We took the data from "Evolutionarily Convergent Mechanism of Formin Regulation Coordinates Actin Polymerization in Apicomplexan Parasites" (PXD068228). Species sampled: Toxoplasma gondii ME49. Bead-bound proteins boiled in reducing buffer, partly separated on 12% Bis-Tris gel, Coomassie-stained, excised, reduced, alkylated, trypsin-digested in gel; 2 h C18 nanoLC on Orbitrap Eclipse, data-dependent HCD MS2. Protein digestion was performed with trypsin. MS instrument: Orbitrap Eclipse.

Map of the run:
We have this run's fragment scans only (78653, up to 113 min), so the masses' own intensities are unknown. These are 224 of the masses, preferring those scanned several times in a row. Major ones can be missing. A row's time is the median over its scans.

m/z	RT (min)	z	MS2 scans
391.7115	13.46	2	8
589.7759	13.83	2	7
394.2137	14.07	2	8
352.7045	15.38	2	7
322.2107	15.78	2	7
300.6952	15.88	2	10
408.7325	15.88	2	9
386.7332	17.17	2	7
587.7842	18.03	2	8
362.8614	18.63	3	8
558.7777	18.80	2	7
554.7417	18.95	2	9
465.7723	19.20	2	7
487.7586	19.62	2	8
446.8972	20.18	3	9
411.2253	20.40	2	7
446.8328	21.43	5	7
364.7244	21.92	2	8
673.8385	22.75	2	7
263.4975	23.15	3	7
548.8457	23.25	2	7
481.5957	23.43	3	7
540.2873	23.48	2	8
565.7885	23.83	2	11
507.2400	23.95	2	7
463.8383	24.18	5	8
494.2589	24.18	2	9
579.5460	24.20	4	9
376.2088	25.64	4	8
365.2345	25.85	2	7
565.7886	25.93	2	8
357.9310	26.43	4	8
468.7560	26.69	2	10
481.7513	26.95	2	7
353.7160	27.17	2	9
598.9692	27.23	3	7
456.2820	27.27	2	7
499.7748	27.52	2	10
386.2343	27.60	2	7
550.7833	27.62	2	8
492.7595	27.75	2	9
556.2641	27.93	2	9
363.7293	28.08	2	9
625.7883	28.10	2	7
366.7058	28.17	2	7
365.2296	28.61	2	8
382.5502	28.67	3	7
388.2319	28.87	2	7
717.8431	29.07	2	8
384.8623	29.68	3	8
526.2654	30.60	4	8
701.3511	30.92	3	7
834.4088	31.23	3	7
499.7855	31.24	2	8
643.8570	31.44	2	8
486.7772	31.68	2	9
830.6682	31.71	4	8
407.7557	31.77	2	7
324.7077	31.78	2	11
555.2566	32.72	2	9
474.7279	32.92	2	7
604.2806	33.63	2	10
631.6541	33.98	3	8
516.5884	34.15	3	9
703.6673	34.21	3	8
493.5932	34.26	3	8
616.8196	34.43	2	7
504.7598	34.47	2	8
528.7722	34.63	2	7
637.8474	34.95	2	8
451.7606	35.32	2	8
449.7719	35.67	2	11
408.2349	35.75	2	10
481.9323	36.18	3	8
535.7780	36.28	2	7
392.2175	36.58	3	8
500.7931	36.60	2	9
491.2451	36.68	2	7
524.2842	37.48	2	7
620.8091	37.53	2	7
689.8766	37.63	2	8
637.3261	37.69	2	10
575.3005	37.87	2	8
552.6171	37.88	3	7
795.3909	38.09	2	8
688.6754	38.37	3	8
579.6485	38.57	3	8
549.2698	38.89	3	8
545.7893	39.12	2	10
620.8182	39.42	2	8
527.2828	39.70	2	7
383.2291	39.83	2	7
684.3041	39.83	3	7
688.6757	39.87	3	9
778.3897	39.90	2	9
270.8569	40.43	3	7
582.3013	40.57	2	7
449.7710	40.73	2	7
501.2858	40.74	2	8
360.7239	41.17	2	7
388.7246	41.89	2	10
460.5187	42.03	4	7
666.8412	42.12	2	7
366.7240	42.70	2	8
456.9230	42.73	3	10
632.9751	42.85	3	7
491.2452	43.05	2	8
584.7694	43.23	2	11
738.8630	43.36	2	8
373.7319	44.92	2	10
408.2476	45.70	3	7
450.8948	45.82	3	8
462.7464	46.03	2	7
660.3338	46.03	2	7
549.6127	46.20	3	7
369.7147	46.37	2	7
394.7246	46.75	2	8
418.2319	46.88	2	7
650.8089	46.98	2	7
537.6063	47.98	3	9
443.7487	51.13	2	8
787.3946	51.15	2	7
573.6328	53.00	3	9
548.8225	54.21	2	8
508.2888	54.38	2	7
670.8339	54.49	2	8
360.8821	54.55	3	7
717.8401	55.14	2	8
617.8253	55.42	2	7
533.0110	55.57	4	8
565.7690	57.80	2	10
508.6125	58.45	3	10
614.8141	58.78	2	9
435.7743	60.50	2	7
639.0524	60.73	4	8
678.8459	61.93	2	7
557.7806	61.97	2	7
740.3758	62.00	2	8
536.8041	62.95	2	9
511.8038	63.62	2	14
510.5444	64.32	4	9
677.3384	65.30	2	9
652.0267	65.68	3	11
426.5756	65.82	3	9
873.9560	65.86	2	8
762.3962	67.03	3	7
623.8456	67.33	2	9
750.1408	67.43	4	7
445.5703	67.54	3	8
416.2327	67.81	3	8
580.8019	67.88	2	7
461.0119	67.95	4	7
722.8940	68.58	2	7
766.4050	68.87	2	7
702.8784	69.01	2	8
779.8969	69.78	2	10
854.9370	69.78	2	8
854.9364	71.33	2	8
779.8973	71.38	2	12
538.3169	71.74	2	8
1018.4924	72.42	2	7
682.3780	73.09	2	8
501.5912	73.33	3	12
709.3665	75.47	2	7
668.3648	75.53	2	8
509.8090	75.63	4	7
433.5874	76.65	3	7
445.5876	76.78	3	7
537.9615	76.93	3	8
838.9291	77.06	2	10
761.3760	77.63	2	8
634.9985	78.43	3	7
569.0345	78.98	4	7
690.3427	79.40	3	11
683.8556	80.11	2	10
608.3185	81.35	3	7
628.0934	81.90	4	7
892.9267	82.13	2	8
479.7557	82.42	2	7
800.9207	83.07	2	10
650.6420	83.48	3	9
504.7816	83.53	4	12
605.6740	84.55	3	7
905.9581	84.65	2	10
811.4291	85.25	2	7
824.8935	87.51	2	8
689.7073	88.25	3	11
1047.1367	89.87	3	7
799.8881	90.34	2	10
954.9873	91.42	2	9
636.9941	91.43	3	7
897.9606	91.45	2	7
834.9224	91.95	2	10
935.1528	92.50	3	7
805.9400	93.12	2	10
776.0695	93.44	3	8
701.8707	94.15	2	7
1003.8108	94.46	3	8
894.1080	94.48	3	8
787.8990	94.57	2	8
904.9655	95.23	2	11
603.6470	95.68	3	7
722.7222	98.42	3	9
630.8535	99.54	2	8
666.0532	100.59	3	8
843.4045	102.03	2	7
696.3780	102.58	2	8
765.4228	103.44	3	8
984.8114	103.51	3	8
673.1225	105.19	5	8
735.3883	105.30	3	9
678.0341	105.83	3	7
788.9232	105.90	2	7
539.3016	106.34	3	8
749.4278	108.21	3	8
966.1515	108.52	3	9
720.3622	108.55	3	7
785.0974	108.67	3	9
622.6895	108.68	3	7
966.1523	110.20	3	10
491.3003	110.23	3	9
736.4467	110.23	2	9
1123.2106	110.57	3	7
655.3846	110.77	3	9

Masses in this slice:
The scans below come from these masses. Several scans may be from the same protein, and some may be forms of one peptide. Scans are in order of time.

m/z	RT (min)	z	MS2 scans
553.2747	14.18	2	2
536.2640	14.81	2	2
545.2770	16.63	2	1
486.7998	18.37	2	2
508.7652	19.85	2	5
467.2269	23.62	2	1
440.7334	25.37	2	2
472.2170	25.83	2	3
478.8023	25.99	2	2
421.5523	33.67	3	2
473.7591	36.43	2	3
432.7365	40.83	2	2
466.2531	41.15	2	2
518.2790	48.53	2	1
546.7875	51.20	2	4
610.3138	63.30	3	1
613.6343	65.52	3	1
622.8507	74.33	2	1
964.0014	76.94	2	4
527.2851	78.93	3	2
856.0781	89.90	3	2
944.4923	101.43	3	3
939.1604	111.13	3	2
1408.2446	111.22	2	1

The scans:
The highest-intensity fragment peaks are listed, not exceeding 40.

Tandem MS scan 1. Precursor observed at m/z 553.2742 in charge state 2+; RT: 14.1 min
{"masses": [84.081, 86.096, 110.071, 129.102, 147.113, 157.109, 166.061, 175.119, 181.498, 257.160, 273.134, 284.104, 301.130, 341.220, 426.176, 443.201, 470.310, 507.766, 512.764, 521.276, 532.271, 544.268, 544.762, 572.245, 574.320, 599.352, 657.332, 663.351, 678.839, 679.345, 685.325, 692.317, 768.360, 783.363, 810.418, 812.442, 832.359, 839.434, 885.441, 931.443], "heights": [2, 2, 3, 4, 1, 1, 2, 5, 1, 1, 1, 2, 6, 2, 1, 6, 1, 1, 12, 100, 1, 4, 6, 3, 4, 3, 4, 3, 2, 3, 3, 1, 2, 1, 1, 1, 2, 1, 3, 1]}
Assigned peaks:
175.119: y1 +R
663.351: y5
443.201: b4
572.245: b5 +E
685.325: b6 +I
832.359: b7 +M[+15.9949]
931.443: b8 +V
157.109: y1-H2O
257.160: y2-NH3
470.310: y4-CH4SO
599.352: y5-CH4SO
885.441: y8-CH4SO
426.176: b4-NH3
768.360: b7-CH4SO
657.332: a6
521.276: precursor-CH4SO++
544.268: precursor-H2O++
544.762: precursor-NH3++
86.096: imm. L/I
Sequence: RGNDEIM[+15.9949]VR
Confidence in the match: confident, 99%
Other possibilities: nothing close

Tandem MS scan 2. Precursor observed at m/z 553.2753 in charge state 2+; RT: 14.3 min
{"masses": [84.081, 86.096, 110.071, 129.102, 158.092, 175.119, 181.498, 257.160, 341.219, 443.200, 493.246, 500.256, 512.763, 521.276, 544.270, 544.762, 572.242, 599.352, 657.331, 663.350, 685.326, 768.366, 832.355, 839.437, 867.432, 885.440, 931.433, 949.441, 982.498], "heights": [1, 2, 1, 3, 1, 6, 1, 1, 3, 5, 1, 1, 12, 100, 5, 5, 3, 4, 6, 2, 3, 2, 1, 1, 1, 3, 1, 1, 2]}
The same precursor as scan 1 and at about the same time. Recurring here: scan 1's b4, b5, b6, b7, b8, y1 and y5.
Assigned peaks:
175.119: y1 +R
663.350: y5
949.441: y8 +GND
443.200: b4
572.242: b5 +E
685.326: b6 +I
832.355: b7 +M[+15.9949]
931.433: b8 +V
158.092: y1-NH3
257.160: y2-NH3
599.352: y5-CH4SO
885.440: y8-CH4SO
768.366: b7-CH4SO
867.432: b8-CH4SO
657.331: a6
521.276: precursor-CH4SO++
544.270: precursor-H2O++
544.762: precursor-NH3++
86.096: imm. L/I
Sequence: RGNDEIM[+15.9949]VR
Confidence in the match: confident, 99%
Other possibilities: nothing close

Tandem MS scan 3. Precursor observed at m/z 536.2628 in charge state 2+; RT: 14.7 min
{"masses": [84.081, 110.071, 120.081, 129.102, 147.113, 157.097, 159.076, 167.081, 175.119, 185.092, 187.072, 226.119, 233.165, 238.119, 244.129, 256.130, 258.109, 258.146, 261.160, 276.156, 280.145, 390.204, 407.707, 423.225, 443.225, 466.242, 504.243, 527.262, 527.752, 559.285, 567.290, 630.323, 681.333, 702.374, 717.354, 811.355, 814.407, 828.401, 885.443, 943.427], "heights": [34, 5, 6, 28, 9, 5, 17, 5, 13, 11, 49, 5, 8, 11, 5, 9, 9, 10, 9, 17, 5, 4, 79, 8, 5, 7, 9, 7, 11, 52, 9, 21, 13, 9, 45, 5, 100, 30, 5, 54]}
Assigned peaks:
175.119: y1 +R
466.242: y4 +YGA
567.290: y5 +T
681.333: y6 +N
828.401: y7 +F
943.427: y8 +D
244.129: b2 +KD
226.119: b2-H2O
527.262: precursor-H2O++
527.752: precursor-NH3++
84.081: imm. K-NH3
120.081: imm. F
Sequence: KDFNTYGAR
Confidence in the match: confident, 99%
Other possibilities: nothing close

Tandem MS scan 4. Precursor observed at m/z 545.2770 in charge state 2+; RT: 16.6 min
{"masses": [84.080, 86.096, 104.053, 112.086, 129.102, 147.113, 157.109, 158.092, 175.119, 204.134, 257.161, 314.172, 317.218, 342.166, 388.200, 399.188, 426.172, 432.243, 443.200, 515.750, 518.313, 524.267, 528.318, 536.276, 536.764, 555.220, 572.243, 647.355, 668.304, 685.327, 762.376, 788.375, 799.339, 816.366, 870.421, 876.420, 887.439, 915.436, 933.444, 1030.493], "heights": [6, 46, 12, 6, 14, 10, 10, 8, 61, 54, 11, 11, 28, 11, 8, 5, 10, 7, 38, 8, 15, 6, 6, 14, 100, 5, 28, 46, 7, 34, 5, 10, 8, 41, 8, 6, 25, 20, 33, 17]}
Relative to scan 1, this peptide measures about 15.99 Da lighter. Shared peaks include scan 1's b4, b5, b6 and y1. Shifted by that mass: that scan's b7 to 816.366, b8 to 915.436, y5 to 647.355.
Assigned peaks:
175.119: y1 +R
518.313: y4 +IMV
647.355: y5 +E
762.376: y6 +D
876.420: y7 +N
933.444: y8 +G
443.200: b4
572.243: b5 +E
685.327: b6 +I
816.366: b7 +M
915.436: b8 +V
157.109: y1-H2O
158.092: y1-NH3
257.161: y2-NH3
388.200: y3-NH3
426.172: b4-NH3
555.220: b5-NH3
668.304: b6-NH3
799.339: b7-NH3
788.375: a7
887.439: a8
536.276: precursor-H2O++
536.764: precursor-NH3++
86.096: imm. L/I
104.053: imm. M
112.086: imm. R-NH3
Sequence: RGNDEIMVR
Confidence in the match: confident, 99%
Other possibilities: nothing close

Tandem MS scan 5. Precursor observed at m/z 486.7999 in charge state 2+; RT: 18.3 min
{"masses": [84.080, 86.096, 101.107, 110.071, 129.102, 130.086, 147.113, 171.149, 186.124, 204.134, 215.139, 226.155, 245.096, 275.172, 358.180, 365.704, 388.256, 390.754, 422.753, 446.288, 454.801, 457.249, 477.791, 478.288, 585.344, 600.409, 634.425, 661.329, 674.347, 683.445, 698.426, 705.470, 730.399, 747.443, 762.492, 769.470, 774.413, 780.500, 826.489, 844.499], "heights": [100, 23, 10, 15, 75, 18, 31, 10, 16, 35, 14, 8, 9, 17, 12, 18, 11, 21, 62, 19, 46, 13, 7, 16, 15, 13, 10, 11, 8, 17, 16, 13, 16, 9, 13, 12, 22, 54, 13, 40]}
Assigned peaks:
147.113: y1 +K
204.134: y2 +G
275.172: y3 +A
388.256: y4 +L
600.409: y6 +IV
747.443: y7 +M[+15.9949]
844.499: y8 +P
422.753: y8++
226.155: b2 +KP
585.344: b5 +M[+15.9949]IV
698.426: b6 +L
769.470: b7 +A
826.489: b8 +G
129.102: y1-H2O
130.086: y1-NH3
186.124: y2-H2O
683.445: y7-CH4SO
780.500: y8-CH4SO
390.754: y8-CH4SO++
705.470: b7-CH4SO
762.492: b8-CH4SO
101.107: a1
454.801: precursor-CH4SO++
477.791: precursor-H2O++
478.288: precursor-NH3++
245.096: internal PM[+15.9949]
358.180: internal PM[+15.9949]I
457.249: internal PM[+15.9949]IV
84.080: imm. K-NH3
86.096: imm. L/I
Sequence: KPM[+15.9949]IVLAGK
Confidence in the match: confident, 99%
Other possibilities: nothing close

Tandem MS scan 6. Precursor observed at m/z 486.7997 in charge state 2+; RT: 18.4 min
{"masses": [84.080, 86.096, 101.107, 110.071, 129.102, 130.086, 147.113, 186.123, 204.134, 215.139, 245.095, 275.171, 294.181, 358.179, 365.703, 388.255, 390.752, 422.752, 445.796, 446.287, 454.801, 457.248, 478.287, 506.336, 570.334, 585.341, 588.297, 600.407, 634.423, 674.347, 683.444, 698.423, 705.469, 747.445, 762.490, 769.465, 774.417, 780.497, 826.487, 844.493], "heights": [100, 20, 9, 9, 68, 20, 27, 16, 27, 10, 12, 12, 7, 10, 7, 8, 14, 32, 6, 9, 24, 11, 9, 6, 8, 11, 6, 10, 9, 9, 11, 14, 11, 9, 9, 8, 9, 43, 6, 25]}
Same precursor as scan 5 and at about the same time. Shared peaks include that scan's y1, y2, y3, y4, y6, y7, y8 and y8++.
Assigned peaks:
147.113: y1 +K
204.134: y2 +G
275.171: y3 +A
388.255: y4 +L
600.407: y6 +IV
747.445: y7 +M[+15.9949]
844.493: y8 +P
422.752: y8++
585.341: b5
698.423: b6 +L
769.465: b7 +A
826.487: b8 +G
129.102: y1-H2O
130.086: y1-NH3
186.123: y2-H2O
683.444: y7-CH4SO
780.497: y8-CH4SO
390.752: y8-CH4SO++
705.469: b7-CH4SO
762.490: b8-CH4SO
101.107: a1
454.801: precursor-CH4SO++
478.287: precursor-NH3++
358.179: internal PM[+15.9949]I
457.248: internal PM[+15.9949]IV
570.334: internal PM[+15.9949]IVL
84.080: imm. K-NH3
86.096: imm. L/I
Sequence: KPM[+15.9949]IVLAGK
Confidence in the match: confident, 99%
Other possibilities: nothing close

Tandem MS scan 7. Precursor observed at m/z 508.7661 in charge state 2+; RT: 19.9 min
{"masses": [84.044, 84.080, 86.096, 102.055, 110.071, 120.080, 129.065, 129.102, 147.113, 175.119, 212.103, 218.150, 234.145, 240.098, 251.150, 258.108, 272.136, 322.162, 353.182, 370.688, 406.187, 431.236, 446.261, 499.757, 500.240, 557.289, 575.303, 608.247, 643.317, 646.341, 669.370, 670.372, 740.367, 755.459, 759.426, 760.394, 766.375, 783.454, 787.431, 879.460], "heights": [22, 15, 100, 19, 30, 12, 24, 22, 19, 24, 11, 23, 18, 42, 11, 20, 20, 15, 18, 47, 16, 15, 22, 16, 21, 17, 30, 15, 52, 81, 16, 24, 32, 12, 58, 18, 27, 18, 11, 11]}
Assigned peaks:
147.113: y1 +K
218.150: y2 +A
446.261: y4 +VE
575.303: y5 +E
646.341: y6 +A
759.426: y7 +I
258.108: b2 +EQ
129.102: y1-H2O
557.289: y5-H2O
240.098: b2-H2O
353.182: b3-H2O
102.055: a1
499.757: precursor-H2O++
84.044: imm. E-H2O
84.080: imm. K-NH3
86.096: imm. L/I
Sequence: EQIAEVEAK
Confidence in the match: confident, 99%
Other possibilities: nothing close

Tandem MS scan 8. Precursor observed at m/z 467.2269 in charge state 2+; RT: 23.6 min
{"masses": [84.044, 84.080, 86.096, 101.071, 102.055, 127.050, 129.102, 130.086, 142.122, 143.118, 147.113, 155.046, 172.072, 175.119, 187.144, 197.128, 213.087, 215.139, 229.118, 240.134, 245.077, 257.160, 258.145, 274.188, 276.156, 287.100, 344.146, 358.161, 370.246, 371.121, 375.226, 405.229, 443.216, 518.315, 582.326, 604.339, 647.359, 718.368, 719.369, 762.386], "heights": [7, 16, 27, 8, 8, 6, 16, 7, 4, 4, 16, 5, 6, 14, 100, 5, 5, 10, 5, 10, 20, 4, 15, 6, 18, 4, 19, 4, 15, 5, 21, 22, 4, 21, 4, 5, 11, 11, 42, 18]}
Relative to scan 4, the neutral mass is about 156.10 Da lighter. Shared peaks include that scan's y1, y4, y5 and y6. Moved by the same mass: that scan's b4 to 287.100 (b3 here).
Assigned peaks:
175.119: y1 +R
274.188: y2 +V
405.229: y3 +M
518.315: y4 +I
647.359: y5 +E
762.386: y6 +D
172.072: b2 +GN
287.100: b3 +D
257.160: y2-NH3
155.046: b2-NH3
358.161: internal DEI
84.044: imm. E-H2O
86.096: imm. L/I
102.055: imm. E
Sequence: GNDEIMVR
Confidence in the match: confident, 99%
Other possibilities: nothing close

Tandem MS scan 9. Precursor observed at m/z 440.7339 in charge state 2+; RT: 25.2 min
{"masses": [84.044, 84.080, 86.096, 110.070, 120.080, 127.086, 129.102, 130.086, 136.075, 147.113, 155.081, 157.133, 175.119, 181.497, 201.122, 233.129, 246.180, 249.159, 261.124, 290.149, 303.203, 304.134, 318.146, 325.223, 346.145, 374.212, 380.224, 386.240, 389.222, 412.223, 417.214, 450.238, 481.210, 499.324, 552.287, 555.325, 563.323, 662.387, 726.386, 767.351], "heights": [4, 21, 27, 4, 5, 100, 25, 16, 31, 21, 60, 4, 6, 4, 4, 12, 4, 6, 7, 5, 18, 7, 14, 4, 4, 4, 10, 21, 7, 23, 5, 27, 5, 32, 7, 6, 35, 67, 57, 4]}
Assigned peaks:
147.113: y1 +K
246.180: y2 +V
303.203: y3 +G
450.238: y4 +M[+15.9949]
563.323: y5 +L
726.386: y6 +Y
412.223: y7++ +P
155.081: b2 +GP
318.146: b3 +Y
129.102: y1-H2O
130.086: y1-NH3
386.240: y4-CH4SO
499.324: y5-CH4SO
662.387: y6-CH4SO
380.224: y7-CH4SO++
127.086: a2
290.149: a3
233.129: internal PY-CO
261.124: internal PY
304.134: internal M[+15.9949]GV
417.214: internal LM[+15.9949]GV
481.210: internal YLM[+15.9949]G
84.080: imm. K-NH3
86.096: imm. L/I
136.075: imm. Y
Sequence: GPYLM[+15.9949]GVK
Confidence in the match: confident, 99%
Other possibilities: nothing close

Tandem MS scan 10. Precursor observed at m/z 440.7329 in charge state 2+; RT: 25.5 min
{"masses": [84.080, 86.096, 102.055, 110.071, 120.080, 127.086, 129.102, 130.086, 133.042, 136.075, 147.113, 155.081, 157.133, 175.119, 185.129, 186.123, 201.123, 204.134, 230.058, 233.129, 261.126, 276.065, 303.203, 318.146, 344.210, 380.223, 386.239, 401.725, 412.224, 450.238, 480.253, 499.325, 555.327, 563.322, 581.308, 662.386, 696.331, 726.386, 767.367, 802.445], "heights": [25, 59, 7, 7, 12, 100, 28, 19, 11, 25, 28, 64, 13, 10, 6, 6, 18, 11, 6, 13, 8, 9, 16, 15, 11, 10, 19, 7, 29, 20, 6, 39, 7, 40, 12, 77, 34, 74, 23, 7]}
The same precursor as scan 9 and at about the same time. The peaks in common include scan 9's b2, b3, y1, y3, y4, y5, y6 and y7++.
Assigned peaks:
147.113: y1 +K
303.203: y3 +GV
450.238: y4 +M[+15.9949]
563.322: y5 +L
726.386: y6 +Y
412.224: y7++ +P
155.081: b2 +GP
318.146: b3 +Y
129.102: y1-H2O
130.086: y1-NH3
386.239: y4-CH4SO
499.325: y5-CH4SO
662.386: y6-CH4SO
380.223: y7-CH4SO++
127.086: a2
233.129: internal PY-CO
261.126: internal PY
84.080: imm. K-NH3
86.096: imm. L/I
136.075: imm. Y
Sequence: GPYLM[+15.9949]GVK
Confidence in the match: confident, 98%
Other possibilities: nothing close

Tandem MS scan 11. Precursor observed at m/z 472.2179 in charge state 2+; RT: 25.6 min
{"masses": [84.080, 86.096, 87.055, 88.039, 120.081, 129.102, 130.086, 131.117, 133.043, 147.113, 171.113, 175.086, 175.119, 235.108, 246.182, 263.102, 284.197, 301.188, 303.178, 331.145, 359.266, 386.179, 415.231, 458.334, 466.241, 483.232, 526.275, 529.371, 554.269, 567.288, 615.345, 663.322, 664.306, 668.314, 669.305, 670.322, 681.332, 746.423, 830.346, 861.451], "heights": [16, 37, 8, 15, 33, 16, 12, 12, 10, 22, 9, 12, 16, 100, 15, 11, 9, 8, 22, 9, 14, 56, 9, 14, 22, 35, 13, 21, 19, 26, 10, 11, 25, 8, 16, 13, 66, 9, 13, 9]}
Compared with scan 3, this peptide measures about 128.09 Da lighter. The peaks in common include scan 3's y1, y4, y5 and y6.
Assigned peaks:
175.119: y1 +R
303.178: y3 +GA
466.241: y4 +Y
567.288: y5 +T
681.332: y6 +N
263.102: b2 +DF
663.322: y6-H2O
664.306: y6-NH3
88.039: a1
235.108: a2
87.055: imm. N
120.081: imm. F
Sequence: DFNTYGAR
Confidence in the match: confident, 99%
Other possibilities: nothing close
Apparently also in the isolation window: NRDPADGC[+57.0215]AVLVK [z=3] - y1 147.113, y2 246.182, y3 359.266, b3 386.179, y4 458.334, b4 483.232, y5 529.371, b5 554.269, y7 746.423, y8 861.451

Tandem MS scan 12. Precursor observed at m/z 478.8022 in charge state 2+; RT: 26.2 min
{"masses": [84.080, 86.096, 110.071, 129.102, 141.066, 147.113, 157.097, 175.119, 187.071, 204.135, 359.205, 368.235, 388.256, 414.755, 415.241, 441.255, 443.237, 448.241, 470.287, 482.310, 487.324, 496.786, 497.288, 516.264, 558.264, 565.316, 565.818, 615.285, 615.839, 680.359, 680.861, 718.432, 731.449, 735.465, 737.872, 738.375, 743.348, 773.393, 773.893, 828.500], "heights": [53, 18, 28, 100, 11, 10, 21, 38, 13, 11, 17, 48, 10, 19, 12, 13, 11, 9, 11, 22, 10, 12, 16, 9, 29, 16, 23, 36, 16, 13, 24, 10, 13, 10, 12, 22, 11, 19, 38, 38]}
Against scan 6, the neutral mass is about 15.99 Da lighter. Shared peaks include that scan's y1, y2 and y4. Moved by the same mass, divided by the ion's charge: scan 6's y7 to 731.449, y8 to 828.500, y8++ to 414.755.
Assigned peaks:
147.113: y1 +K
204.135: y2 +G
388.256: y4 +LA
487.324: y5 +V
731.449: y7 +MI
828.500: y8 +P
414.755: y8++
129.102: y1-H2O
735.465: b7-H2O
368.235: b7-H2O++
441.255: internal PMIV
84.080: imm. K-NH3
86.096: imm. L/I
Sequence: KPMIVLAGK
Confidence in the match: confident, 99%
Other possibilities: nothing close

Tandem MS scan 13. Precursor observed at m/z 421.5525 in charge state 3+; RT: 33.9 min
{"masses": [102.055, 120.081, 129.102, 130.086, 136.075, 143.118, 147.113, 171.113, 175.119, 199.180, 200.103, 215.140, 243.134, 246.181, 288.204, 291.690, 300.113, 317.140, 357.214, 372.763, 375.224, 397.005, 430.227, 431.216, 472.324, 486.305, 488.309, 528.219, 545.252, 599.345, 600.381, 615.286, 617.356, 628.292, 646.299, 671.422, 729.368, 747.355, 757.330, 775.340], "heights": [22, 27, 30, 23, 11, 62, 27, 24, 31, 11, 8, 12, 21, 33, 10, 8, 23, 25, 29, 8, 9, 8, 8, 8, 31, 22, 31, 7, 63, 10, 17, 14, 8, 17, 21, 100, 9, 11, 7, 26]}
Assigned peaks:
147.113: y1 +K
246.181: y2 +V
375.224: y3 +E
488.309: y4 +L
617.356: y5 +E
317.140: b2 +C[+57.0215]R
430.227: b3 +I
545.252: b4 +D
646.299: b5 +T
775.340: b6 +E
129.102: y1-H2O
130.086: y1-NH3
357.214: y3-H2O
599.345: y5-H2O
300.113: b2-NH3
528.219: b4-NH3
628.292: b5-H2O
757.330: b6-H2O
215.140: internal EL-CO
243.134: internal EL
102.055: imm. E
Sequence: C[+57.0215]RIDTELEVK
Confidence in the match: confident, 99%
Other possibilities: nothing close

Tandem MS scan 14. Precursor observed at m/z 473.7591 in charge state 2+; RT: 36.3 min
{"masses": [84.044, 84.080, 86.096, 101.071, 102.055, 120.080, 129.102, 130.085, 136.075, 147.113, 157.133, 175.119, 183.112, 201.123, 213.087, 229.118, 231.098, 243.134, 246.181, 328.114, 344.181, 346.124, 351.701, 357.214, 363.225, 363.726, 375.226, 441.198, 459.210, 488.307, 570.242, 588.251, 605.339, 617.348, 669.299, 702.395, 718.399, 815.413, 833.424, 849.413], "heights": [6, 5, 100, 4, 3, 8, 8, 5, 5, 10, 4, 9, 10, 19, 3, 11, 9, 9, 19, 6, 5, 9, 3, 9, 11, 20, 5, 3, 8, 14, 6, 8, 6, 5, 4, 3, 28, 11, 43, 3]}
Against scan 13, this peptide measures about 316.13 Da lighter. Shared peaks include that scan's y1, y2, y3, y4 and y5. Shifted by that mass: that scan's b4 to 229.118 (b2 here), b6 to 459.210 (b4 here).
Assigned peaks:
147.113: y1 +K
246.181: y2 +V
375.226: y3 +E
488.307: y4 +L
617.348: y5 +E
718.399: y6 +T
833.424: y7 +D
229.118: b2 +ID
459.210: b4 +TE
129.102: y1-H2O
130.085: y1-NH3
357.214: y3-H2O
815.413: y7-H2O
441.198: b4-H2O
201.123: a2
213.087: internal TE-H2O
231.098: internal TE
243.134: internal EL
328.114: internal DTE-H2O
344.181: internal TEL
346.124: internal DTE
84.044: imm. E-H2O
84.080: imm. K-NH3
86.096: imm. L/I
102.055: imm. E
Sequence: IDTELEVK
Confidence in the match: confident, 99%
Other possibilities: nothing close

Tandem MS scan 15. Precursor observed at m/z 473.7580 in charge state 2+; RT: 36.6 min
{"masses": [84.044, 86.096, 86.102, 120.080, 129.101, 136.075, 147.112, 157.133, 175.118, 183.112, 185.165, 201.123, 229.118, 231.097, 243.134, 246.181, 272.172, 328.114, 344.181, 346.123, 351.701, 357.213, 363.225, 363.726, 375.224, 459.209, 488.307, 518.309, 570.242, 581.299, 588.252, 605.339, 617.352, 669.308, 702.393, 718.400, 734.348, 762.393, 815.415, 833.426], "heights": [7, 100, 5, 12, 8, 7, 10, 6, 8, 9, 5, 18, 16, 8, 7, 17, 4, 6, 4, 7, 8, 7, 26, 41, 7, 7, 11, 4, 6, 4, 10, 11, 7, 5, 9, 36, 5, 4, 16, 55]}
Same precursor as scan 14 and at about the same time. Recurring here: that scan's b4, y1, y2, y3, y4, y5, y6 and y7.
Assigned peaks:
147.112: y1 +K
246.181: y2 +V
375.224: y3 +E
488.307: y4 +L
617.352: y5 +E
718.400: y6 +T
833.426: y7 +D
229.118: b2 +ID
459.209: b4 +TE
129.101: y1-H2O
357.213: y3-H2O
815.415: y7-H2O
201.123: a2
231.097: internal TE
243.134: internal EL
328.114: internal DTE-H2O
344.181: internal TEL
346.123: internal DTE
84.044: imm. E-H2O
86.096: imm. L/I
Sequence: IDTELEVK
Confidence in the match: confident, 99%
Other possibilities: nothing close

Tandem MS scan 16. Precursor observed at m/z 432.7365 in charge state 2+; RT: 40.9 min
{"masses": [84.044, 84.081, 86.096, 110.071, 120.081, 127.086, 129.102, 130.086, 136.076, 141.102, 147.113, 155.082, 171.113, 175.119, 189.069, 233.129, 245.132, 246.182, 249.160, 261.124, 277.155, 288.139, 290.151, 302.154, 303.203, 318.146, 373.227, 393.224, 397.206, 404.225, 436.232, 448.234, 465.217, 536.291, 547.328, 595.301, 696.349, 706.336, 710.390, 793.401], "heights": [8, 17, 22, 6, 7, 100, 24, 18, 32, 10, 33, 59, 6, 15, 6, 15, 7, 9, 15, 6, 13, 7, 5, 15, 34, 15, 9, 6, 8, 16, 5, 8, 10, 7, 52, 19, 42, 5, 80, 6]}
Compared with scan 10, this peptide measures about 15.99 Da lighter. The peaks in common include scan 10's b2, b3, y1 and y3. Moved by the same mass, divided by the ion's charge: that scan's y5 to 547.328, y6 to 710.390, y7++ to 404.225.
Assigned peaks:
147.113: y1 +K
246.182: y2 +V
303.203: y3 +G
547.328: y5 +LM
710.390: y6 +Y
404.225: y7++ +P
155.082: b2 +GP
318.146: b3 +Y
129.102: y1-H2O
130.086: y1-NH3
127.086: a2
290.151: a3
189.069: internal MG
233.129: internal PY-CO
245.132: internal LM
249.160: internal YL-CO
261.124: internal PY
277.155: internal YL
288.139: internal MGV
302.154: internal LMG
465.217: internal YLMG
84.081: imm. K-NH3
86.096: imm. L/I
136.076: imm. Y
Sequence: GPYLMGVK
Confidence in the match: confident, 99%
Other possibilities: nothing close

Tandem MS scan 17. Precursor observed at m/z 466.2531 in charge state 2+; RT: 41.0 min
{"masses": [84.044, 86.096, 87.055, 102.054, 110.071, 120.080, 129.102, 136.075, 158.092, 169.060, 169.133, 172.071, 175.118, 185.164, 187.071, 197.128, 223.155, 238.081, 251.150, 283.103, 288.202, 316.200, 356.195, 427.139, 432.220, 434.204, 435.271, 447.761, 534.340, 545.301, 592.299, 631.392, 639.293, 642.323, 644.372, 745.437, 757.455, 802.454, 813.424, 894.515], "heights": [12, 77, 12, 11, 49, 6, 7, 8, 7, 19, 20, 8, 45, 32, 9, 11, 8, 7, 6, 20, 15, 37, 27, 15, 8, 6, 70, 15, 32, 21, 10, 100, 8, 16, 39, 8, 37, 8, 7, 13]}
Assigned peaks:
175.118: y1 +R
288.202: y2 +L
435.271: y3 +F
534.340: y4 +V
631.392: y5 +P
316.200: y5++
745.437: y6 +N
802.454: y7 +G
187.071: b2 +EG
158.092: y1-NH3
169.060: b2-H2O
283.103: b3-H2O
102.054: a1
169.133: internal PV-CO
172.071: internal GN
197.128: internal PV
84.044: imm. E-H2O
86.096: imm. L/I
87.055: imm. N
120.080: imm. F
Sequence: EGNPVFLR
Confidence in the match: confident, 99%
Other possibilities: nothing close
Apparently also in the isolation window: LVC[+57.0215]EHLVIQER [z=3] - y3 432.220, y4 545.301, b5 639.293, y5 644.372, y6 757.455, y7 894.515

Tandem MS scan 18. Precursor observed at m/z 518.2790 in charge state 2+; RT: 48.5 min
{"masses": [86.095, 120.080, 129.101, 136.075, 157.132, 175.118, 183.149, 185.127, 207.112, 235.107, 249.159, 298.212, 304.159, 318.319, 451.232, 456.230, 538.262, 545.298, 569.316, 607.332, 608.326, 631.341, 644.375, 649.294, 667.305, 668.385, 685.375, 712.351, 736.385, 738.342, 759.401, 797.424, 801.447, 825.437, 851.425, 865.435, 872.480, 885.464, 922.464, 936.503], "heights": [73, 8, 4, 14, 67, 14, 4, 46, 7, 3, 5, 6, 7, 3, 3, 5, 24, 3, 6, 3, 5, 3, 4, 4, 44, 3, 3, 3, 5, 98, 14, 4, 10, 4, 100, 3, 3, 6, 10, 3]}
Assigned peaks:
175.118: y1 +R
304.159: y2 +E
451.232: y3 +F
538.262: y4 +S
667.305: y5 +E
738.342: y6 +A
851.425: y7 +I
185.127: b2 +AI
298.212: b3 +I
649.294: y5-H2O
157.132: a2
207.112: internal SF-CO
235.107: internal SF
86.095: imm. L/I
120.080: imm. F
Sequence: AIIAESFER
Confidence in the match: confident, 99%
Other possibilities: nothing close

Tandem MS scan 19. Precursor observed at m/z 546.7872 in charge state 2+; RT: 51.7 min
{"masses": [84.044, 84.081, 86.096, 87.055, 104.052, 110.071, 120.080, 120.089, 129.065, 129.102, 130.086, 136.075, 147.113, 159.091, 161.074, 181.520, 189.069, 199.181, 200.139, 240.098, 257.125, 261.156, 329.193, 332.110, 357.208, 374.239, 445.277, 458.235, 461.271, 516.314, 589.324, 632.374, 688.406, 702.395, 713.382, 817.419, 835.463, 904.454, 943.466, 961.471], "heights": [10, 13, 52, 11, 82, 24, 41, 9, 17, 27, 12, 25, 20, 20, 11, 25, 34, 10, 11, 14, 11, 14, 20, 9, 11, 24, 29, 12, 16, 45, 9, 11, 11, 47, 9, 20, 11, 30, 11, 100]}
Assigned peaks:
147.113: y1 +K
261.156: y2 +N
374.239: y3 +L
461.271: y4 +S
835.463: y7 +FNI
129.102: y1-H2O
130.086: y1-NH3
240.098: b2-H2O
84.044: imm. E-H2O
84.081: imm. K-NH3
86.096: imm. L/I
87.055: imm. N
120.080: imm. F
Sequence: EQFNISLNK
Confidence in the match: confident, 99%
Other possibilities: nothing close
Apparently also in the isolation window: MGSDWAANLK [z=2] - b2 189.069, y4 445.277, y5 516.314, y6 702.395, y7 817.419, y8 904.454, y9 961.471

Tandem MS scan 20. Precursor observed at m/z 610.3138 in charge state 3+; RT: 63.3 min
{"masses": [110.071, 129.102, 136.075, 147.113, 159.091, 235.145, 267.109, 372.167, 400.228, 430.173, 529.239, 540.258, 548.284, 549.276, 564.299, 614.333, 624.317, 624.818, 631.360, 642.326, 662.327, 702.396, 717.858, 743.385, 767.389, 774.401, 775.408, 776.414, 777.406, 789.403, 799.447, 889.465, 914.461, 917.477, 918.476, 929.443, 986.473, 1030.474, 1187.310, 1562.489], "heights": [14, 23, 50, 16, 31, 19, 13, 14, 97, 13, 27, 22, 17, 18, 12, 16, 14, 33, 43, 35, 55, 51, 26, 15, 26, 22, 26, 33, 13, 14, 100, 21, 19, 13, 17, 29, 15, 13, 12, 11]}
Assigned peaks:
147.113: y1 +K
631.360: y5
702.396: y6 +A
799.447: y7 +P
400.228: y7++
529.239: b4
642.326: b5 +I
743.385: b6 +T
929.443: b8 +EG
1030.474: b9 +T
129.102: y1-H2O
614.333: y5-NH3
624.317: b5-H2O
235.145: a2
267.109: internal EH
372.167: internal AWN
430.173: internal YEH
540.258: internal PAWNA
110.071: imm. H
136.075: imm. Y
159.091: imm. W
Sequence: VYEHITEGTPAWNALK
Confidence in the match: confident, 99%
Other possibilities: nothing close

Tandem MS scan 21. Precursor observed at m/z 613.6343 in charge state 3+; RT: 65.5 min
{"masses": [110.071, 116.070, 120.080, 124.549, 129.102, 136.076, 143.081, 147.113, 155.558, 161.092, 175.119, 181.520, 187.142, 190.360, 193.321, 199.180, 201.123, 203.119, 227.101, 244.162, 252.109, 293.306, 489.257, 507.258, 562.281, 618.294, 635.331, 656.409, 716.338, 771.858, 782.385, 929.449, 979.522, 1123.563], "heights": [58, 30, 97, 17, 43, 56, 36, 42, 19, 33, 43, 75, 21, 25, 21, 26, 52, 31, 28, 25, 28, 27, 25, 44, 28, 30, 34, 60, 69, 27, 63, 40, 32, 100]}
Assigned peaks:
147.113: y1 +K
507.258: y4 +TMQ
782.385: y6 +FQ
929.449: y7 +F
1123.563: y9 +PP
562.281: y9++
716.338: b6
129.102: y1-H2O
489.257: y4-H2O
618.294: y5-NH3
161.092: a2
252.109: internal HN
110.071: imm. H
120.080: imm. F
136.076: imm. Y
Sequence: STYIHNPPFFQTMQK
Confidence in the match: fairly confident, 90%
Other possibilities: nothing close

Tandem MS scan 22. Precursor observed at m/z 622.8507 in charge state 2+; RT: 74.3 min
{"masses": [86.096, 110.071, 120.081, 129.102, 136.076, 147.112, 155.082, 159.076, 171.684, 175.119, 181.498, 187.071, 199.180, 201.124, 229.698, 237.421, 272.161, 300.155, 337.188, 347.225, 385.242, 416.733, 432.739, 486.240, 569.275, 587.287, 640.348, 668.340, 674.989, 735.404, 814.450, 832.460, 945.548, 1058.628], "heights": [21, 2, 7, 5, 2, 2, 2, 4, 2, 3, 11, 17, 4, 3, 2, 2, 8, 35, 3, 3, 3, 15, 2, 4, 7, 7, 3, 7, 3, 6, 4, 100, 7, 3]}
Assigned peaks:
147.112: y1 +K
347.225: y3 +TV
735.404: y7
832.460: y8 +P
416.733: y8++
945.548: y9 +I
1058.628: y10 +I
187.071: b2 +GE
300.155: b3 +I
129.102: y1-H2O
814.450: y8-H2O
159.076: a2
272.161: a3
155.082: internal PG
201.124: internal SL
486.240: internal PGSLM
587.287: internal PGSLMT
86.096: imm. L/I
Sequence: GEIIPGSLMTVK
Confidence in the match: confident, 99%
Other possibilities: nothing close

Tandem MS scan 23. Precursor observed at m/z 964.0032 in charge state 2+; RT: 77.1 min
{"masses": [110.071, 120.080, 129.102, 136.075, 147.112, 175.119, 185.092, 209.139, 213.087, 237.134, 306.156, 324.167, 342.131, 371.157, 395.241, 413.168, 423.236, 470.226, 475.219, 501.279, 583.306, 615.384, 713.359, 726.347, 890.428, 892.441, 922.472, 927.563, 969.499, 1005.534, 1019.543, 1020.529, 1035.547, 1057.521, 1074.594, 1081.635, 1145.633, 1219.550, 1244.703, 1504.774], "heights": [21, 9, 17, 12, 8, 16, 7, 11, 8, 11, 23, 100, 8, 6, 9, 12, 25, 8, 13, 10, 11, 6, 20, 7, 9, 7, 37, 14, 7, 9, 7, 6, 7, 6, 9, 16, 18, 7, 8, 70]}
Assigned peaks:
147.112: y1 +K
726.347: y6
922.472: y8 +PV
1035.547: y9 +L
1504.774: y14
324.167: b3 +SVH
423.236: b4 +V
892.441: b9
1005.534: b10 +L
129.102: y1-H2O
306.156: b3-H2O
395.241: a4
185.092: internal PS
209.139: internal VH-CO
237.134: internal VH
371.157: internal PSGE
470.226: internal PSGEV
475.219: internal PVYD
583.306: internal PSGEVL
110.071: imm. H
136.075: imm. Y
Sequence: SVHVPSGEVLPVYDVAMK
Confidence in the match: fairly confident, 90%
Other possibilities: nothing close

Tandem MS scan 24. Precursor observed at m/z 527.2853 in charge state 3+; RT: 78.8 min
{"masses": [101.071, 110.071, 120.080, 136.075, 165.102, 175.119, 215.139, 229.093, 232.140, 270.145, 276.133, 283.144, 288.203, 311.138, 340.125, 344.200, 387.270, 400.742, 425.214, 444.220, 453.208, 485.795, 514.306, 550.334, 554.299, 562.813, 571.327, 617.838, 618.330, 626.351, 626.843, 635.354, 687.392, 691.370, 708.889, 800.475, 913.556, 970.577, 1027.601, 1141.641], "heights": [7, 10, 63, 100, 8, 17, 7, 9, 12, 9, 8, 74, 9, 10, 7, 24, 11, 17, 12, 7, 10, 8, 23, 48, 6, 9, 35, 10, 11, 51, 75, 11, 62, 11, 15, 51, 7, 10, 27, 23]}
Assigned peaks:
175.119: y1 +R
288.203: y2 +L
387.270: y3 +V
550.334: y4 +Y
687.392: y5 +H
344.200: y5++
800.475: y6 +L
400.742: y6++
913.556: y7 +I
970.577: y8 +G
485.795: y8++
1027.601: y9 +G
514.306: y9++
1141.641: y10 +N
571.327: y10++
635.354: y11++ +Q
708.889: y12++ +F
311.138: b2 +YF
562.813: y10-NH3++
626.843: y11-NH3++
283.144: a2
229.093: internal NGG
276.133: internal FQ
101.071: imm. Q
110.071: imm. H
120.080: imm. F
136.075: imm. Y
Sequence: YFQNGGILHYVLR
Confidence in the match: confident, 99%
Other possibilities: nothing close

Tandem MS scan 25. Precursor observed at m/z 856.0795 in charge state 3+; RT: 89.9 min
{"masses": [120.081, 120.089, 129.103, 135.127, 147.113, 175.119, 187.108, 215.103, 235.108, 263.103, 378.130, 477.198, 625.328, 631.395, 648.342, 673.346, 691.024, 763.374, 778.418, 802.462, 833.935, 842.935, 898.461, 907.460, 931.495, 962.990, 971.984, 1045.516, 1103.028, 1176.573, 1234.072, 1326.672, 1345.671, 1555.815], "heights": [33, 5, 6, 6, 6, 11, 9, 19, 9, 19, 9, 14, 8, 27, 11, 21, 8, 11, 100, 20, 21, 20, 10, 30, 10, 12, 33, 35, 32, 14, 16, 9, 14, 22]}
Relative to scan 17, this peptide measures about 1634.73 Da heavier. Recurring here: that scan's y1, y5 and y7.
Assigned peaks:
175.119: y1 +R
631.395: y5
802.462: y7 +GN
931.495: y8 +E
1345.671: y12
673.346: y12++
1555.815: y14 +PL
778.418: y14++
842.935: y15++ +E
907.460: y16++ +E
971.984: y17++ +E
1045.516: y18++ +F
1103.028: y19++ +D
1176.573: y20++ +F
1234.072: y21++ +D
215.103: b2 +VD
477.198: b4 +FD
833.935: y15-H2O++
898.461: y16-H2O++
187.108: a2
235.108: internal DF-CO
263.103: internal DF
378.130: internal DFD
625.328: internal PLGNDK
120.081: imm. F
Sequence: VDFDFEEEPLGNDKEGNPVFLR
Confidence in the match: confident, 99%
Other possibilities: nothing close

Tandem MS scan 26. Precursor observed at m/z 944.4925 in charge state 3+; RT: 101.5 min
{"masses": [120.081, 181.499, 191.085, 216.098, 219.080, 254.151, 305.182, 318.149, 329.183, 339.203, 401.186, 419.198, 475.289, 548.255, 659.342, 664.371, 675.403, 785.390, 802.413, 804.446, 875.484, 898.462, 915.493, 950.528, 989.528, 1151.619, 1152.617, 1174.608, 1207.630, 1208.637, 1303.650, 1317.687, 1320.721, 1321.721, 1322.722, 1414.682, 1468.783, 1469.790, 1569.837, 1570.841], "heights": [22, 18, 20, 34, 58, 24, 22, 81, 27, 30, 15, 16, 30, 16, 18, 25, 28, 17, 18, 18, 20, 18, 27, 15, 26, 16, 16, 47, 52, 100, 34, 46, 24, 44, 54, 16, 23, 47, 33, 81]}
Assigned peaks:
305.182: y3 +TGK
475.289: y5 +GL
675.403: y7 +SL
804.446: y8 +E
875.484: y9 +A
989.528: y10 +N
1174.608: y12 +GQ
1303.650: y13 +E
216.098: b2 +TN
329.183: b3 +L
802.413: b8
915.493: b9 +L
1414.682: y14-NH3
785.390: b8-NH3
318.149: internal M[+15.9949]GI
339.203: internal PLQ
120.081: imm. F
Sequence: TNLVGM[+15.9949]GILPLQFQEGQNAESLGLTGK
Confidence in the match: fairly confident, 90%
Other possibilities: nothing close

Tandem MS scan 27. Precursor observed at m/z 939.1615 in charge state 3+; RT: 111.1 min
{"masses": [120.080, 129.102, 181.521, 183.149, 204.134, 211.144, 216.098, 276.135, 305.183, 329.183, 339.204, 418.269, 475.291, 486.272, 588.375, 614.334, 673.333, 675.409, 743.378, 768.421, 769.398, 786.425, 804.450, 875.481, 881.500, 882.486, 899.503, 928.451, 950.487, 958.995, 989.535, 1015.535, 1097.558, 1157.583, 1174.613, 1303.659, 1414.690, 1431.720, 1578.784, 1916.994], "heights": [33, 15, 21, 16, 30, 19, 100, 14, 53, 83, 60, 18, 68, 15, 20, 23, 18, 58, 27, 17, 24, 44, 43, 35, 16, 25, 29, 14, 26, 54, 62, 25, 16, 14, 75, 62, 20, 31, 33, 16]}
Compared with scan 26, this peptide measures about 15.99 Da lighter. Recurring here: that scan's y3, y5, y7, y8, y9, y10, y12 and y13. Moved by the same mass: that scan's b8 to 786.425, b9 to 899.503.
Assigned peaks:
204.134: y2 +GK
305.183: y3 +T
418.269: y4 +L
475.291: y5 +G
588.375: y6 +L
675.409: y7 +S
804.450: y8 +E
875.481: y9 +A
989.535: y10 +N
1174.613: y12 +GQ
1303.659: y13 +E
1431.720: y14 +Q
1578.784: y15 +F
1916.994: y18 +PLQ
958.995: y18++
1015.535: y19++ +L
216.098: b2 +TN
329.183: b3 +L
673.333: b7
786.425: b8 +I
899.503: b9 +L
129.102: y1-H2O
486.272: y10-H2O++
1157.583: y12-NH3
1414.690: y14-NH3
950.487: y18-NH3++
768.421: b8-H2O
769.398: b8-NH3
881.500: b9-H2O
882.486: b9-NH3
183.149: internal LP-CO
211.144: internal LP
276.135: internal QF
339.204: internal PLQ
614.334: internal PLQFQ
743.378: internal PLQFQE
120.080: imm. F
Sequence: TNLVGMGILPLQFQEGQNAESLGLTGK
Confidence in the match: confident, 99%
Other possibilities: nothing close

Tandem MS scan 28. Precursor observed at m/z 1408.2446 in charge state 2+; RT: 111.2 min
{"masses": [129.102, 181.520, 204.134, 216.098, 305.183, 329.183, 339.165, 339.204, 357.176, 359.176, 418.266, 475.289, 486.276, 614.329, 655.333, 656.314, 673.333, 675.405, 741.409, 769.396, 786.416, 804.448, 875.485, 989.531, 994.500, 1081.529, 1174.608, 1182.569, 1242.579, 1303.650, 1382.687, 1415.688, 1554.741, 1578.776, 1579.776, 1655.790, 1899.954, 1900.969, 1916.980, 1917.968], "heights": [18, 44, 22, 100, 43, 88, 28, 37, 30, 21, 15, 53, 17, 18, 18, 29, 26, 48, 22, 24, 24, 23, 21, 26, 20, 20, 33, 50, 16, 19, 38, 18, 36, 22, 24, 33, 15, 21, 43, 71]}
Same neutral mass as scan 27, in a different charge state and at about the same time. Shared peaks include that scan's y7, y8, y9, y10, y12, y13, y15 and y18.
Assigned peaks:
204.134: y2 +GK
305.183: y3 +T
418.266: y4 +L
475.289: y5 +G
675.405: y7 +SL
804.448: y8 +E
875.485: y9 +A
989.531: y10 +N
1174.608: y12 +GQ
1303.650: y13 +E
1578.776: y15 +FQ
1916.980: y18 +PLQ
216.098: b2 +TN
329.183: b3 +L
673.333: b7
786.416: b8 +I
129.102: y1-H2O
1899.954: y18-NH3
656.314: b7-NH3
769.396: b8-NH3
339.204: internal PLQ
359.176: internal GMGI
486.276: internal PLQF
614.329: internal PLQFQ
1579.776: y15 13C
1900.969: y18-NH3 13C
1917.968: y18 13C
Sequence: TNLVGMGILPLQFQEGQNAESLGLTGK
Confidence in the match: confident, 99%
Other possibilities: nothing close

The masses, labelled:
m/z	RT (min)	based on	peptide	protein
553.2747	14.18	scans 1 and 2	RGNDEIM[+15.9949]VR	aconitate hydratase (A0A125YJV5)
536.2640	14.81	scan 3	KDFNTYGAR	aconitate hydratase (A0A125YJV5)
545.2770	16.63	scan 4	RGNDEIMVR	aconitate hydratase (A0A125YJV5)
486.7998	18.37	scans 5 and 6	KPM[+15.9949]IVLAGK	aconitate hydratase (A0A125YJV5)
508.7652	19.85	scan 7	EQIAEVEAK	aconitate hydratase (A0A125YJV5)
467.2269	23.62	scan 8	GNDEIMVR	aconitate hydratase (A0A125YJV5)
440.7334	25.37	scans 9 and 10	GPYLM[+15.9949]GVK	aconitate hydratase (A0A125YJV5)
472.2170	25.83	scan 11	DFNTYGAR	aconitate hydratase (A0A125YJV5)
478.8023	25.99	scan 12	KPMIVLAGK	aconitate hydratase (A0A125YJV5)
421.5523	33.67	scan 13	C[+57.0215]RIDTELEVK	aconitate hydratase (A0A125YJV5)
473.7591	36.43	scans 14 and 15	IDTELEVK	aconitate hydratase (A0A125YJV5)
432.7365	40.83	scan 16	GPYLMGVK	aconitate hydratase (A0A125YJV5)
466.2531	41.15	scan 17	EGNPVFLR	aconitate hydratase (A0A125YJV5)
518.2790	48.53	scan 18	AIIAESFER	aconitate hydratase (A0A125YJV5)
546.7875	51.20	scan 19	EQFNISLNK	aconitate hydratase (A0A125YJV5)
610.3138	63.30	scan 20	VYEHITEGTPAWNALK	aconitate hydratase (A0A125YJV5)
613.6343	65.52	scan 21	STYIHNPPFFQTMQK	aconitate hydratase (A0A125YJV5)
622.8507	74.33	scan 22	GEIIPGSLMTVK	aconitate hydratase (A0A125YJV5)
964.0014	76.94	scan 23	SVHVPSGEVLPVYDVAMK	aconitate hydratase (A0A125YJV5)
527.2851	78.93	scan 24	YFQNGGILHYVLR	aconitate hydratase (A0A125YJV5)
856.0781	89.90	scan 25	VDFDFEEEPLGNDKEGNPVFLR	aconitate hydratase (A0A125YJV5)
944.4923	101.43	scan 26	TNLVGM[+15.9949]GILPLQFQEGQNAESLGLTGK	aconitate hydratase (A0A125YJV5)
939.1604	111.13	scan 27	TNLVGMGILPLQFQEGQNAESLGLTGK	aconitate hydratase (A0A125YJV5)
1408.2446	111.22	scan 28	TNLVGMGILPLQFQEGQNAESLGLTGK	aconitate hydratase (A0A125YJV5)

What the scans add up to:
- Scans 1, 2, 3, 4, 5, 6, 7, 8, 9, 10, 11, 12, 13, 14, 15, 16, 17, 18, 19, 20, 21, 22, 23, 24, 25, 26, 27 and 28: 19 peptides of aconitate hydratase (TGME49_226730, A0A125YJV5). These scans cover residues 724-745, 752-760, 770-785, 799-813, 863-880, 900-917, 923-931, 945-961, 965-1012 and 1023-1045 of its 1055 residues.